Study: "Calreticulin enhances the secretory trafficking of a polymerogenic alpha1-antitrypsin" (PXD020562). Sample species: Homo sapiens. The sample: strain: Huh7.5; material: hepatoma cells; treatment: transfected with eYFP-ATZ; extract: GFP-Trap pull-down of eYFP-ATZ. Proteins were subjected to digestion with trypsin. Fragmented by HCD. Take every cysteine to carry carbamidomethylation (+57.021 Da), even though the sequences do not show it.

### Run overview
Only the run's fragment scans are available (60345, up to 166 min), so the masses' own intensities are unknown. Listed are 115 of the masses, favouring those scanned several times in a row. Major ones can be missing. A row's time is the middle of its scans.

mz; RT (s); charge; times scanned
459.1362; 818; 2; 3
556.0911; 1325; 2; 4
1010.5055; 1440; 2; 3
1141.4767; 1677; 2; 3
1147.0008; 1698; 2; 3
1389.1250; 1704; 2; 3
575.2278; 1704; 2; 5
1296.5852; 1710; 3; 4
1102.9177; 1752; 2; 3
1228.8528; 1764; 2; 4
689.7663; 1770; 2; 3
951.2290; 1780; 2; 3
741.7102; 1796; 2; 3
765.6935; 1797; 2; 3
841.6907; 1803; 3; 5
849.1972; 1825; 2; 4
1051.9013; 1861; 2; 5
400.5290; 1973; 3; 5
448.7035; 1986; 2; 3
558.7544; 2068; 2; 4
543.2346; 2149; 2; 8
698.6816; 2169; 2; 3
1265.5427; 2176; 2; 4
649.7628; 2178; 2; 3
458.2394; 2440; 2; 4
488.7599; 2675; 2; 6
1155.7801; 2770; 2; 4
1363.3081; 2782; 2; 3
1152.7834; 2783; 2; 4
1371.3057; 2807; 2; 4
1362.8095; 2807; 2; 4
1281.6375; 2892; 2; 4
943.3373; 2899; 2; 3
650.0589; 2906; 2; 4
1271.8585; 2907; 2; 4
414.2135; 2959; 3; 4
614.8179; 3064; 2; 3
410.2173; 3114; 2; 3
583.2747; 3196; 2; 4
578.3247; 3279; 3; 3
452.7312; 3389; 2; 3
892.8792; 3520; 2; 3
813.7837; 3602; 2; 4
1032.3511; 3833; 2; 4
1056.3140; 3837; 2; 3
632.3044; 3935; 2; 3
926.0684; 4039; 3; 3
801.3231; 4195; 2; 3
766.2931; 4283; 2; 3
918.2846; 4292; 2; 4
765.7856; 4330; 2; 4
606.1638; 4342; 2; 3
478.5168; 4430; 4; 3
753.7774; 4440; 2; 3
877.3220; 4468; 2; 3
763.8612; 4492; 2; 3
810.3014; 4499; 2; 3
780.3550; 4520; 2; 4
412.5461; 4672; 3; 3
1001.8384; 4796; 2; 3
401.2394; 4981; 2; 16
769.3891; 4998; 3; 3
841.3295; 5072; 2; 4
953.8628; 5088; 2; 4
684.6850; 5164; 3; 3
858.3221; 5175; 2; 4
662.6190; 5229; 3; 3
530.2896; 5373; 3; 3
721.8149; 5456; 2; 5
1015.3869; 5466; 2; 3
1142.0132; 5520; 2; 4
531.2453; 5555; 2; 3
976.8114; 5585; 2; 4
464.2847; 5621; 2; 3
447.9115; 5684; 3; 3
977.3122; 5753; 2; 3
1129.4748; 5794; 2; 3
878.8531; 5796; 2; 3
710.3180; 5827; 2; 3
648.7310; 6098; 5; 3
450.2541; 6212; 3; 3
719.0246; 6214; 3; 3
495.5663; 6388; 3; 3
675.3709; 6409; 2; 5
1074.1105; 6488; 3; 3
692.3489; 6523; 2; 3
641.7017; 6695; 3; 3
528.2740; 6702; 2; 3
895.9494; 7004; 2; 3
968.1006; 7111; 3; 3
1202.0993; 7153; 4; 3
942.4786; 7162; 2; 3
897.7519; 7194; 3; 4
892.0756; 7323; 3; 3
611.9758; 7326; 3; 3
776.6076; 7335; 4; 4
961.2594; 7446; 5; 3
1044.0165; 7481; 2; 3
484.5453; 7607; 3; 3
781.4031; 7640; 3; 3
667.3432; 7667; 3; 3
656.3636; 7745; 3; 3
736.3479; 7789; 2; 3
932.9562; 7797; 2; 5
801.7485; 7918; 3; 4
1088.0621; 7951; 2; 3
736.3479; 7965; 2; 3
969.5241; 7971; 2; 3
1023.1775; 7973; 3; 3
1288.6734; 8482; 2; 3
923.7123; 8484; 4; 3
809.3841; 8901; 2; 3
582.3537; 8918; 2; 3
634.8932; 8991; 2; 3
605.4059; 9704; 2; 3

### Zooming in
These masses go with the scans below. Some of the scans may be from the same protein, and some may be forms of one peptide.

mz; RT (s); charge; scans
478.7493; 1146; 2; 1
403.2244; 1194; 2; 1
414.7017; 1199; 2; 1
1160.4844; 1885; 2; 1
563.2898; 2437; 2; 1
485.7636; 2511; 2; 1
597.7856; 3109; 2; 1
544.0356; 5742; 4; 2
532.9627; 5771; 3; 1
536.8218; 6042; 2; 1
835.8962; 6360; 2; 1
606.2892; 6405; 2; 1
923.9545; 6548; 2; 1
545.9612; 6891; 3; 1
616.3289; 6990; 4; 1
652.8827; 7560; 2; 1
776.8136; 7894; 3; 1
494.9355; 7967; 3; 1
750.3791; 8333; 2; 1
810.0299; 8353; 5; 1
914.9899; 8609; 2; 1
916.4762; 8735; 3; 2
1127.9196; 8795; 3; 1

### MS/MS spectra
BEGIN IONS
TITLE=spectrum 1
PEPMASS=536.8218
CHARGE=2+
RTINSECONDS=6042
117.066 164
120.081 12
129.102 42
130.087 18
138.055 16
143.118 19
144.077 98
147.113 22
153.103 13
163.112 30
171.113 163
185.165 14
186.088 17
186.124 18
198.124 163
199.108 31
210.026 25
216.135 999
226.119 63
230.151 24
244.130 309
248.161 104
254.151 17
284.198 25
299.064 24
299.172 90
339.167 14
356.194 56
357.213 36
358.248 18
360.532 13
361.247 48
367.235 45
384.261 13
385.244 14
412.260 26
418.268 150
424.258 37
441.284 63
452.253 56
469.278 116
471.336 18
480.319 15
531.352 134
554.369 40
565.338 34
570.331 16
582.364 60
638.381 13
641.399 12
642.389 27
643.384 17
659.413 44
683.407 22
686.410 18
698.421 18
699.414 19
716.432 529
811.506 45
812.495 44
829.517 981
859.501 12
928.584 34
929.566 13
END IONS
Assignments: {"216.135": "a3", "829.517": "y8", "716.432": "y7", "244.130": "b3", "171.113": "int(LG)", "248.161": "y2", "299.172": "int(LNA)", "226.119": "b3-H2O", "356.194": "int(GLNA)", "361.247": "y3", "811.506": "y8-H2O", "659.413": "y6", "812.495": "y8-NH3", "129.102": "y1-H2O", "357.213": "b4", "642.389": "y6-NH3", "412.260": "int(LNAL)", "284.198": "int(LGL)", "230.151": "y2-H2O", "147.113": "y1", "143.118": "int(LG-CO)", "130.087": "y1-NH3", "698.421": "y7-H2O", "186.088": "int(NA)", "641.399": "y6-H2O"}
Peptide candidates:
1. ATALGLNALTK: very high
From: Sideroflexin-1 (SFXN1, Q9H9B4)

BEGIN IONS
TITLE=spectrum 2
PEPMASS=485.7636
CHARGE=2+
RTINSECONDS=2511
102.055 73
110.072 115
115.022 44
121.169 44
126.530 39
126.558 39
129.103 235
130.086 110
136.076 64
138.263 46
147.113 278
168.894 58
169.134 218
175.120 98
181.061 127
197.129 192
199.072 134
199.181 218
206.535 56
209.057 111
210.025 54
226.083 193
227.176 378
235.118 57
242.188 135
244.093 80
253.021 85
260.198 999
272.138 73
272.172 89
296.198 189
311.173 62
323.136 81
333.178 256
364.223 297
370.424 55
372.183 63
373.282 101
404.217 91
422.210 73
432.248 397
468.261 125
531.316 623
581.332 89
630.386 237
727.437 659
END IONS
Assignments: {"727.437": "y7", "531.316": "y5", "432.248": "y4", "364.223": "y7++", "147.113": "y1", "333.178": "y3", "630.386": "y6", "129.103": "y1-H2O", "169.134": "int(PV-CO)", "226.083": "b2-H2O", "197.129": "int(PV)", "296.198": "int(PVV)", "130.086": "y1-NH3", "581.332": "int(PVVVGE)", "323.136": "b3-H2O", "244.093": "b2", "422.210": "b4-H2O", "102.055": "a1", "311.173": "int(NPV)"}
Peptide candidates:
1. ENPVVVGEK: very high
From: AN1-type zinc finger protein 6 (ZFAND6, Q6FIF0)

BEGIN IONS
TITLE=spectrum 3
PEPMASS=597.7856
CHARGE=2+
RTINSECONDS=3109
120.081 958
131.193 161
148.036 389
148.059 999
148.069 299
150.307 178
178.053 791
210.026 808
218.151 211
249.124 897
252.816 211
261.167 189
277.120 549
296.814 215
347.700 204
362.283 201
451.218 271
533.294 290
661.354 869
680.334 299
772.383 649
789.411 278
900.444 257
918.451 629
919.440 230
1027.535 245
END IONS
Assignments: {"120.081": "immonium F", "249.124": "a2", "661.354": "y7", "772.383": "y8-NH3", "918.451": "y9", "277.120": "b2", "533.294": "y5", "789.411": "y8", "451.218": "y9-NH3++", "900.444": "y9-H2O", "218.151": "y2"}
Peptide candidates:
1. FEEQGASDLAK: very high
From: Elongation factor-like GTPase 1 (EFL1, Q7Z2Z2)

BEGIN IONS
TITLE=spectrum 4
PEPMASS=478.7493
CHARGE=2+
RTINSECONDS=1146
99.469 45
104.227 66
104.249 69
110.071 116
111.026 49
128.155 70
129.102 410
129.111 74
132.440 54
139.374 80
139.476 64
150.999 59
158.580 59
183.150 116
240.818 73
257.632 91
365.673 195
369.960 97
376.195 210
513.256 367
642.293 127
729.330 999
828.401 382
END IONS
Assignments: {"729.330": "y7", "828.401": "y8", "513.256": "y5", "376.195": "y4", "642.293": "y6", "110.071": "immonium H"}
Peptide candidates:
1. KVSEHSGGR: very high
From: Thioredoxin domain-containing protein 5 (TXNDC5, Q8NBS9)

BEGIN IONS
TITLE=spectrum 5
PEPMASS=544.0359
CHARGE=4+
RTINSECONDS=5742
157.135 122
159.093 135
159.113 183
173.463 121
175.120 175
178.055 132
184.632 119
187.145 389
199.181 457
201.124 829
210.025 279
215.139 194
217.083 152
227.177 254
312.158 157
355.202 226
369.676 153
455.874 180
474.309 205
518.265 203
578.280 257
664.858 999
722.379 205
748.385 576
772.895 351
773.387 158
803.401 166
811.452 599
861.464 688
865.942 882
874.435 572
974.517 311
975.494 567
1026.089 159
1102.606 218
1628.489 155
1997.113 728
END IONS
Assignments: {"664.858": "y11++", "865.942": "y15++", "811.452": "y7", "187.145": "a2", "772.895": "y13++", "974.517": "y8", "355.202": "int(PEK)", "1102.606": "y9", "518.265": "int(PEKY)", "215.139": "b2", "312.158": "b3-H2O"}
Peptide candidates:
1. LTDISVTDPEKYPHMLSVK: high
From: U6 snRNA-associated Sm-like protein LSm2 (LSM2, Q9Y333)

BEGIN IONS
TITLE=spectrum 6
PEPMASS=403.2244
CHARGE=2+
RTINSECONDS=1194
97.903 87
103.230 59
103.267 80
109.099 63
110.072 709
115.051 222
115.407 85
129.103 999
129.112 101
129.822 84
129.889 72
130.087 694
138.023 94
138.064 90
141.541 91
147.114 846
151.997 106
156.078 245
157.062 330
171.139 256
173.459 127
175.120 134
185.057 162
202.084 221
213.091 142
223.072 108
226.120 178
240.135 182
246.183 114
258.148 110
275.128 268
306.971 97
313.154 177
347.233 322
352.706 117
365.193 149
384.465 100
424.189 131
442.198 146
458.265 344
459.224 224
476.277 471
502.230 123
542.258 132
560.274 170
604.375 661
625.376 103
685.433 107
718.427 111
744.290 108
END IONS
Assignments: {"129.103": "y1-H2O", "147.114": "y1", "130.087": "y1-NH3", "604.375": "y5", "476.277": "y4", "458.265": "y4-H2O", "347.233": "y3", "459.224": "b4", "202.084": "b2", "240.135": "int(KE-H2O)", "313.154": "b3-NH3", "560.274": "b5", "185.057": "b2-NH3", "442.198": "b4-NH3", "542.258": "b5-H2O", "246.183": "y2", "718.427": "y6", "258.148": "int(KE)"}
Peptide candidates:
1. SNKETVK: very high
From: Pyrroline-5-carboxylate reductase 2 (PYCR2, Q96C36)

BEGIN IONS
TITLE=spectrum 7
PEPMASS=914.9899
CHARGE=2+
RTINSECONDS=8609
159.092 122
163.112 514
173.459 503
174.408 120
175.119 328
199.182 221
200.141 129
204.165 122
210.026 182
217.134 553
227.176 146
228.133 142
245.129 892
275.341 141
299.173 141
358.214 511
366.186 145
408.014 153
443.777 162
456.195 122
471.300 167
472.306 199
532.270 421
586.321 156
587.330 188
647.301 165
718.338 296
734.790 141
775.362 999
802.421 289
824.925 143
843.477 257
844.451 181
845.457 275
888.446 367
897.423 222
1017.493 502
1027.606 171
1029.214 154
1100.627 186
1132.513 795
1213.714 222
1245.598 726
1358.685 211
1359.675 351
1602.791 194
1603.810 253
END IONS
Assignments: {"775.362": "y7", "245.129": "int(PF)", "1132.513": "y10", "1245.598": "y11", "217.134": "int(PF-CO)", "358.214": "int(IPF)", "1017.493": "y9", "532.270": "y4", "888.446": "y8", "175.119": "y1", "718.338": "y6", "199.182": "a2", "1358.685": "y12", "1602.791": "y14", "471.300": "b4", "647.301": "y5", "586.321": "int(PFILD)", "227.176": "b2"}
Peptide candidates:
1. IIPFILDEIGADIEDR: very high
From: Pyrroline-5-carboxylate reductase 1, mitochondrial (PYCR1, P32322)

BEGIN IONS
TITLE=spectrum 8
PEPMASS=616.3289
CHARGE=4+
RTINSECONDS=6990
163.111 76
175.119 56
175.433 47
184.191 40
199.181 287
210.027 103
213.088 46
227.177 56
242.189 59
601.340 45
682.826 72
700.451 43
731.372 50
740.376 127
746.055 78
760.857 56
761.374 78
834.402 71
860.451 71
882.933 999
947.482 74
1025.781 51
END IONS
Assignments: {"882.933": "y14++", "199.181": "a2", "746.055": "y18+++", "682.826": "y10++", "834.402": "y13++", "242.189": "int(LK)", "760.857": "y12++", "175.119": "y1", "227.177": "b2"}
Peptide candidates:
1. LIETLKPFGVFEEEEELQRR: high
From: Poly(A) polymerase alpha (PAPOLA, P51003)

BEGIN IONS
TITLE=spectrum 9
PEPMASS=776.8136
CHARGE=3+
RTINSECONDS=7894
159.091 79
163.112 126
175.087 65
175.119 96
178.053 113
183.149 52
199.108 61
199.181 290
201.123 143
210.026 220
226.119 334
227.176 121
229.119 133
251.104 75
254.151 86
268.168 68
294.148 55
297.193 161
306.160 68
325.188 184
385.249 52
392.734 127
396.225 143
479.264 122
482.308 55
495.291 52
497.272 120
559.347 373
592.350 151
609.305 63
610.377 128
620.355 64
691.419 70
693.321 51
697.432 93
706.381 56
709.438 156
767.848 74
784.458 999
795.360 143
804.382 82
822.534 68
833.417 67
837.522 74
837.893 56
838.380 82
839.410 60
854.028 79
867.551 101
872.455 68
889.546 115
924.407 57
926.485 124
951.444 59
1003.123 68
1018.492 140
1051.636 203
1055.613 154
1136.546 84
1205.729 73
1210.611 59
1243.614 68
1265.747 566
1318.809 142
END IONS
Assignments: {"784.458": "y7", "1265.747": "y12", "559.347": "y5", "226.119": "int(PGA)", "199.181": "a2", "1051.636": "y21++", "325.188": "int(PGAV)", "1055.613": "y10", "396.225": "int(PGAVA)", "392.734": "y7++", "227.176": "b2", "497.272": "int(PGAVAT)", "889.546": "y17++", "697.432": "y13++", "854.028": "y16++", "268.168": "int(LPG)", "385.249": "int(VATI)"}
Peptide candidates:
1. LLPGAVATIVKPLSAIPQPTITK: high
From: Hepatocyte nuclear factor 4-alpha (HNF4A, P41235)

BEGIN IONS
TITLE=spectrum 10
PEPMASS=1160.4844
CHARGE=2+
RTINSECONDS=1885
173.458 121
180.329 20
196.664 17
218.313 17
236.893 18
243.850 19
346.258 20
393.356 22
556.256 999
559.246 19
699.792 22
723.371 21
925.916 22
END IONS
Assignments: none made
Peptide candidates: no peptide assigned

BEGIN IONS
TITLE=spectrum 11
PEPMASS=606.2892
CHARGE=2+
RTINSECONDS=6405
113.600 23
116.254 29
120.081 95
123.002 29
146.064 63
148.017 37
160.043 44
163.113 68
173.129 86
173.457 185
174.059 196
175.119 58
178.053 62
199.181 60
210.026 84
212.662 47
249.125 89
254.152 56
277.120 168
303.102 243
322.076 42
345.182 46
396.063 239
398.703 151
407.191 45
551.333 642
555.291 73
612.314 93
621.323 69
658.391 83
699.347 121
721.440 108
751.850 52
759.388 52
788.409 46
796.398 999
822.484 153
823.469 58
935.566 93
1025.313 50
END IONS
Assignments: {"796.398": "y8", "303.102": "b2", "174.059": "b1", "398.703": "y8++", "699.347": "y7", "612.314": "y6", "555.291": "y5", "146.064": "a1", "175.119": "y1"}
Peptide candidates:
1. (ac)-MELPSGPGPER: very high
From: Lipid droplet-regulating VLDL assembly factor AUP1 (AUP1, Q9Y679)

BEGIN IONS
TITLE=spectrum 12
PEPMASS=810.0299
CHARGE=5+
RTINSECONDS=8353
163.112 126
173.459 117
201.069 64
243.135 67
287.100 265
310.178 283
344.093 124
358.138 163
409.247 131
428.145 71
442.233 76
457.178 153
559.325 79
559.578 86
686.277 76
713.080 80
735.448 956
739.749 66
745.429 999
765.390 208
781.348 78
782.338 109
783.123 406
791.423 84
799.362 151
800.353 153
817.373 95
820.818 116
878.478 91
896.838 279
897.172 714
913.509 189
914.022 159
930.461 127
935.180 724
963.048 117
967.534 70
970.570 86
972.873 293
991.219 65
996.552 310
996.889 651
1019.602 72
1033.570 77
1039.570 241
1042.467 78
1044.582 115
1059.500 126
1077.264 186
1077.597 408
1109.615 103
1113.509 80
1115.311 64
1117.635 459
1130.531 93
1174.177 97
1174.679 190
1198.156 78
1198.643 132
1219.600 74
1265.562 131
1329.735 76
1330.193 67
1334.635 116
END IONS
Assignments: none made
Peptide candidates: unidentified

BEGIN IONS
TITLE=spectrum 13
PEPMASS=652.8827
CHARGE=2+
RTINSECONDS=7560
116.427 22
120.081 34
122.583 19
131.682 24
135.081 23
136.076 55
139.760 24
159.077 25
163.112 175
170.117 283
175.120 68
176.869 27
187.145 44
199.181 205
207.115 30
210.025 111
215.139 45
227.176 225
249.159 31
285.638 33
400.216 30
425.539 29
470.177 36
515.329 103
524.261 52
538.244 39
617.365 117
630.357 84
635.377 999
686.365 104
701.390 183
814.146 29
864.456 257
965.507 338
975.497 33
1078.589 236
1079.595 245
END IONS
Assignments: {"965.507": "y8", "864.456": "y7", "1079.595": "y9 isotope", "1078.589": "y9", "227.176": "b2", "199.181": "a2", "701.390": "y6", "515.329": "y4", "630.357": "y5", "175.120": "y1", "136.076": "immonium Y"}
Peptide candidates:
1. LLLTYADNILR: very high
From: Peptide-N(4)-(N-acetyl-beta-glucosaminyl)asparagine amidase (NGLY1, Q96IV0)

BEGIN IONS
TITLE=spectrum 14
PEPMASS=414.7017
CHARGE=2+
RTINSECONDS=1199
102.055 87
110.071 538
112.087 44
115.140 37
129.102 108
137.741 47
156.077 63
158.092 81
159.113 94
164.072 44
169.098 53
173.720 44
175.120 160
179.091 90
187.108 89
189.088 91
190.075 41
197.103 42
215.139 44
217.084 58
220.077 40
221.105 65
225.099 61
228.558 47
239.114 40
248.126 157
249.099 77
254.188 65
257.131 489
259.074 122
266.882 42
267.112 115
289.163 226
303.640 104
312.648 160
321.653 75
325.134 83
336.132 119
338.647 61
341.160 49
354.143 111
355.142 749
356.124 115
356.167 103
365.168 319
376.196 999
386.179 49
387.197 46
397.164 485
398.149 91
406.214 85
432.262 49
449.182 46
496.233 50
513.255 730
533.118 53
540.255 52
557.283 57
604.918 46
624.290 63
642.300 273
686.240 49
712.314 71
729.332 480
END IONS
Compared with scan 4, the neutral mass is about 128.10 Da lighter. Recurring here: that scan's y4, y5, y6 and y7.
Assignments: {"376.196": "y4", "513.255": "y5", "110.071": "immonium H", "257.131": "y5++", "729.332": "y7", "365.168": "y7++", "642.300": "y6", "289.163": "y3", "312.648": "y6-H2O++", "175.120": "y1", "248.126": "y5-H2O++", "336.132": "int(SEH-H2O)", "267.112": "int(EH)", "354.143": "int(SEH)", "356.167": "y7-H2O++", "159.113": "a2", "189.088": "int(SE-CO)", "187.108": "b2", "102.055": "immonium E", "158.092": "y1-NH3", "249.099": "int(EH-H2O)", "321.653": "y6++", "624.290": "y6-H2O", "225.099": "int(HS)", "217.084": "int(SE)", "169.098": "b2-H2O", "496.233": "y5-NH3", "112.087": "immonium R-NH3", "197.103": "int(HS-CO)", "239.114": "int(EH-CO)"}
Peptide candidates:
1. VSEHSGGR: very high
From: Thioredoxin domain-containing protein 5 (TXNDC5, Q8NBS9)

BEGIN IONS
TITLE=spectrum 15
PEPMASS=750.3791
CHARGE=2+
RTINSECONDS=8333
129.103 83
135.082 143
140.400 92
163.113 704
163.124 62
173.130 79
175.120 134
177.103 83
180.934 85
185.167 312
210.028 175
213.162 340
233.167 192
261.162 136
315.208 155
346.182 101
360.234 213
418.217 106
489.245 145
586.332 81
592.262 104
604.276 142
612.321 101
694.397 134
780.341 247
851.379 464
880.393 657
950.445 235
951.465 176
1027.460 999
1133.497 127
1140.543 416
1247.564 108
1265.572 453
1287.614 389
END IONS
Assignments: {"1027.460": "y8", "880.393": "y7", "1140.543": "y9", "1287.614": "y10", "213.162": "b2", "185.167": "a2", "360.234": "b3", "233.167": "int(LF-CO)", "489.245": "y4", "604.276": "y5", "261.162": "int(LF)", "175.120": "y1"}
Peptide candidates:
1. VLFLFEFDEQGR: very high
From: Elongator complex protein 1 (ELP1, O95163)

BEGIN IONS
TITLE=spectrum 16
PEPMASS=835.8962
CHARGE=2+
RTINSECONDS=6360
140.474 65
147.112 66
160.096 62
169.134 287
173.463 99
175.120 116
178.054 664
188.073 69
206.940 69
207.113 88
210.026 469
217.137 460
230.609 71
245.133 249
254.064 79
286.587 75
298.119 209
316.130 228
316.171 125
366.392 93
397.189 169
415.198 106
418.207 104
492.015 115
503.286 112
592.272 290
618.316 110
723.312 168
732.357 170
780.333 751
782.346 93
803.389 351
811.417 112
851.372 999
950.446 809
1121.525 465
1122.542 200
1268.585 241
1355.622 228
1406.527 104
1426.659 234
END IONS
Assignments: {"851.372": "b8-NH3", "950.446": "y8", "1121.525": "y10", "217.137": "a2", "803.389": "y7", "245.133": "b2", "1268.585": "y11", "1426.659": "y13", "1355.622": "y12", "732.357": "y6", "316.171": "b3", "503.286": "y4", "618.316": "y5", "147.112": "y1"}
Peptide candidates:
1. IMASFGNFANDNEIK: very high
From: Huntingtin (HTT, P42858)

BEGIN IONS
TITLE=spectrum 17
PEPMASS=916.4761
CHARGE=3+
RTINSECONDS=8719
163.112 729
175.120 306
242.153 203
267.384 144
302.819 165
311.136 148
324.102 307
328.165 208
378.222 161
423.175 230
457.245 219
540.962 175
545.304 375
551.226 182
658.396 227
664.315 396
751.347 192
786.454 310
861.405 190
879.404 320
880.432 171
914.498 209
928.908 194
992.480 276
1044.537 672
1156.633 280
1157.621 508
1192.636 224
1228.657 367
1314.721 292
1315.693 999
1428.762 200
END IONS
Assignments: {"1315.693": "y11", "1044.537": "y8", "1157.621": "y9", "664.315": "b5", "545.304": "y4", "1228.657": "y10", "879.404": "b7", "786.454": "y6", "324.102": "b2", "175.120": "y1", "992.480": "b8", "423.175": "b3", "658.396": "y5", "457.245": "int(QLSQ)", "328.165": "int(QAQ)", "242.153": "int(QL)", "1428.762": "y12", "751.347": "b6", "861.405": "b7-H2O", "551.226": "b4"}
Peptide candidates:
1. YCVQLSQIQAQISALEEQLQQ(deam)IR: low
2. YCVQLSQIQAQISALEEQLQ(deam)QIR: low
From: Keratin, type I cytoskeletal 10 (KRT10, P13645) (or a close relative), a common contaminant

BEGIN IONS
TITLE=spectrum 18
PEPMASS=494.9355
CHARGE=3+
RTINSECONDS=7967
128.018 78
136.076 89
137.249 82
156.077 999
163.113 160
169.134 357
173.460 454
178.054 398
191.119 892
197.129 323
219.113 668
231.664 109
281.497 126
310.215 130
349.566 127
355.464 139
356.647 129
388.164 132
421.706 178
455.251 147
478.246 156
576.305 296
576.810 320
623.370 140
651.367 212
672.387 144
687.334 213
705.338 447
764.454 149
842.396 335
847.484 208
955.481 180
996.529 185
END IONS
Assignments: {"156.077": "y1", "191.119": "a2", "219.113": "b2", "705.338": "y6", "169.134": "int(PV-CO)", "842.396": "y7", "197.129": "int(PV)", "576.810": "y10++ isotope", "576.305": "y10++", "687.334": "y6-H2O", "955.481": "y8", "421.706": "y7++", "478.246": "y8++", "388.164": "y3", "310.215": "int(LPV)"}
Peptide candidates:
1. FALPVLHGFITMH: very high
From: Phosphatidylinositol-3-phosphatase SAC1 (SACM1L, Q9NTJ5)

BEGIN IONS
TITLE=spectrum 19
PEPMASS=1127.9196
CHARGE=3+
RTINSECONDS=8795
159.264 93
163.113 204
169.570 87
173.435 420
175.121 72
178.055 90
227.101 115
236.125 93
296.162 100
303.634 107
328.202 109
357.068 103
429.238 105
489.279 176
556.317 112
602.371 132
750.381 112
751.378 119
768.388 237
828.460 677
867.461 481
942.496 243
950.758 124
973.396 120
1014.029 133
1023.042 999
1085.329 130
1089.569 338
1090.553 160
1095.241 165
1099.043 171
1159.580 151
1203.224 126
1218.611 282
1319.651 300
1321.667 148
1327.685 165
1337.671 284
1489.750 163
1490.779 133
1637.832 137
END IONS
Assignments: {"1023.042": "y18++", "828.460": "y7", "867.461": "b9", "1089.569": "y9", "1319.651": "y11", "1337.671": "b13", "1218.611": "y10", "942.496": "y8", "768.388": "b8", "489.279": "y4", "1489.750": "y13", "1014.029": "y18-H2O++", "602.371": "y5", "227.101": "int(PE)", "750.381": "b8-H2O", "556.317": "int(PPTLF)", "429.238": "int(LVES)", "296.162": "int(PPT)", "175.121": "y1"}
Peptide candidates:
1. GPNLVESAVPEMIPPTLFGLTEFNPEIQVSR: high
From: RCC1-like G exchanging factor-like protein (RCC1L, Q96I51)

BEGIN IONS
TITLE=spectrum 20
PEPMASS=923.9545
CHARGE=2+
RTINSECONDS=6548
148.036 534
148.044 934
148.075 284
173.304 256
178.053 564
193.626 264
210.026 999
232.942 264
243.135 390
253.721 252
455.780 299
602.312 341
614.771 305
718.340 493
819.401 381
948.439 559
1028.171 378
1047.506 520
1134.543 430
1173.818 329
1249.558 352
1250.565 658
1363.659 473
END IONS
Assignments: {"948.439": "y9", "1047.506": "y10", "718.340": "y7", "1134.543": "y11", "243.135": "b2", "819.401": "y8", "1249.558": "y12"}
Peptide candidates:
1. ELLELDSVETGGQDSVR: high
From: BAG family molecular chaperone regulator 4 (BAG4, O95429)

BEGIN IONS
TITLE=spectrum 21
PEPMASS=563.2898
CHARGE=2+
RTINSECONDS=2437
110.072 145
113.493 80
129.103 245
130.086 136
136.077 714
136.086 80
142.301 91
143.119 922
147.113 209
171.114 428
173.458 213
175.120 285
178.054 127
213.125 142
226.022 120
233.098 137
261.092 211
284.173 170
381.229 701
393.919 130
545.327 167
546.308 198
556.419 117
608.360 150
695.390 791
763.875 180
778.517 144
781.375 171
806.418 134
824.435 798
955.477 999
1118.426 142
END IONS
Assignments: {"955.477": "y8", "143.119": "a2", "824.435": "y7", "695.390": "y6", "381.229": "y3", "171.114": "b2", "129.103": "y1-H2O", "261.092": "int(ME)", "147.113": "y1", "284.173": "y2", "608.360": "y5", "110.072": "immonium H", "233.098": "int(ME-CO)", "130.086": "y1-NH3", "806.418": "y7-H2O"}
Peptide candidates:
1. AVMESINPHK: very high
From: Elongator complex protein 1 (ELP1, O95163)

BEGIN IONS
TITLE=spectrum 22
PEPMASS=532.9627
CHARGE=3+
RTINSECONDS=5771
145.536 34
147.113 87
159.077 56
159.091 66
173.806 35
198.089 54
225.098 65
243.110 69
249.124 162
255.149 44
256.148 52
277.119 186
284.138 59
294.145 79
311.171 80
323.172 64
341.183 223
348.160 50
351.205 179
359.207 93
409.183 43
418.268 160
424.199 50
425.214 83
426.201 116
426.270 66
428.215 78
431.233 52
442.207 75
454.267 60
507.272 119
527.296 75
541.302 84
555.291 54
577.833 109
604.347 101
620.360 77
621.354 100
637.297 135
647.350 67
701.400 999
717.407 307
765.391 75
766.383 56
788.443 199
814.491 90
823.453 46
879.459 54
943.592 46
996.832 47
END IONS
Assignments: {"701.400": "y6", "341.183": "int(PDK)", "351.205": "y6++", "418.268": "y4", "637.297": "b6-H2O", "426.201": "b4-NH3", "577.833": "y10++", "604.347": "y5", "621.354": "y11++", "814.491": "y7", "147.113": "y1", "425.214": "b4-H2O", "428.215": "int(SPDK)", "765.391": "b7-H2O", "442.207": "int(PWSA)", "243.110": "b2", "159.091": "immonium W", "225.098": "b2-H2O", "454.267": "int(PDKI)", "766.383": "b7-NH3", "159.077": "int(SA)", "555.291": "int(PWSAL)", "879.459": "b8-NH3"}
Peptide candidates:
1. QNISPDKIPWSALK: very high
From: Cytoplasmic dynein 1 heavy chain 1 (DYNC1H1, Q14204)

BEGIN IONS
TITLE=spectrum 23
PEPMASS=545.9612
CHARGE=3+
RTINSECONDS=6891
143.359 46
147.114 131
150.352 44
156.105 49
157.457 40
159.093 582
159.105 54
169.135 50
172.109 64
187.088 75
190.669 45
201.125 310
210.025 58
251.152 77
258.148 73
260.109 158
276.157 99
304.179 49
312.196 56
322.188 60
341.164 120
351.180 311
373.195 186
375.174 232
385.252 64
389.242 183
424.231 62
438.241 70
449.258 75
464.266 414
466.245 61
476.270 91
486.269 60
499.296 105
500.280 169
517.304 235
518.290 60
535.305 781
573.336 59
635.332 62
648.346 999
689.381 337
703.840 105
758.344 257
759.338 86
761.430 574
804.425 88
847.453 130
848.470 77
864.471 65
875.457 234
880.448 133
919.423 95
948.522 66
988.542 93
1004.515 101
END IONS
Assignments: {"648.346": "y5", "535.305": "b5", "159.093": "immonium W", "761.430": "y6", "464.266": "b4", "689.381": "b7", "351.180": "b3", "517.304": "y4", "875.457": "b8", "373.195": "int(LMQ)", "389.242": "y3", "500.280": "y4-NH3", "260.109": "int(MQ)", "147.114": "y1", "341.164": "int(PGW)", "499.296": "y4-H2O", "276.157": "y2", "988.542": "b9", "251.152": "int(HL)", "258.148": "y2-H2O", "438.241": "b8++", "322.188": "int(HLA)", "486.269": "b9-NH3++"}
Peptide candidates:
1. NVHLAPGWLMQLEK: very high
From: Cytoplasmic dynein 1 heavy chain 1 (DYNC1H1, Q14204)

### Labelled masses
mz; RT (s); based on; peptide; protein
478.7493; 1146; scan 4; KVSEHSGGR; TXNDC5
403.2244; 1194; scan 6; SNKETVK; PYCR2
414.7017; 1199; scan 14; VSEHSGGR; TXNDC5
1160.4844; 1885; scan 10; unknown; -
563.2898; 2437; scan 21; AVMESINPHK; ELP1
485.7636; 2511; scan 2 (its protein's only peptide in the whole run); ENPVVVGEK; ZFAND6 (rests on one peptide)
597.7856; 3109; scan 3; FEEQGASDLAK; EFL1
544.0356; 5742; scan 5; LTDISVTDPEKYPHMLSVK; LSM2
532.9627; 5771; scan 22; QNISPDKIPWSALK; DYNC1H1
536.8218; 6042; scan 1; ATALGLNALTK; SFXN1
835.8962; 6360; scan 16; IMASFGNFANDNEIK; HTT
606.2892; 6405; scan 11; (ac)-MELPSGPGPER; AUP1
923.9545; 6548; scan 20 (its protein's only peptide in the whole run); ELLELDSVETGGQDSVR; BAG4 (rests on one peptide)
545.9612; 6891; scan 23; NVHLAPGWLMQLEK; DYNC1H1
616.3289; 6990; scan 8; LIETLKPFGVFEEEEELQRR; PAPOLA
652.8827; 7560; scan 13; LLLTYADNILR; NGLY1
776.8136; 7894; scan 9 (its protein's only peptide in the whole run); LLPGAVATIVKPLSAIPQPTITK; HNF4A (rests on one peptide)
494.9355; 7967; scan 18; FALPVLHGFITMH; SACM1L
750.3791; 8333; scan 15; VLFLFEFDEQGR; ELP1
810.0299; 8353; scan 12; unknown; -
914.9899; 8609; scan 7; IIPFILDEIGADIEDR; PYCR1
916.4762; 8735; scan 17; YCVQLSQIQAQISALEEQLQQ(deam)IR (site uncertain); KRT10 (or a close relative), a contaminant
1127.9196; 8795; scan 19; GPNLVESAVPEMIPPTLFGLTEFNPEIQVSR; RCC1L

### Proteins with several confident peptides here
- Scans 4 and 14: 2 peptides of Thioredoxin domain-containing protein 5 (TXNDC5, Q8NBS9). These scans cover residues 407-415 of its 432 residues.
- Scans 15 and 21: 2 peptides of Elongator complex protein 1 (ELP1, O95163). These scans cover residues 825-834 and 1242-1253 of its 1332 residues.
- Scans 22 and 23: 2 peptides of Cytoplasmic dynein 1 heavy chain 1 (DYNC1H1, Q14204). These scans cover residues 4098-4111 and 4231-4244 of its 4646 residues.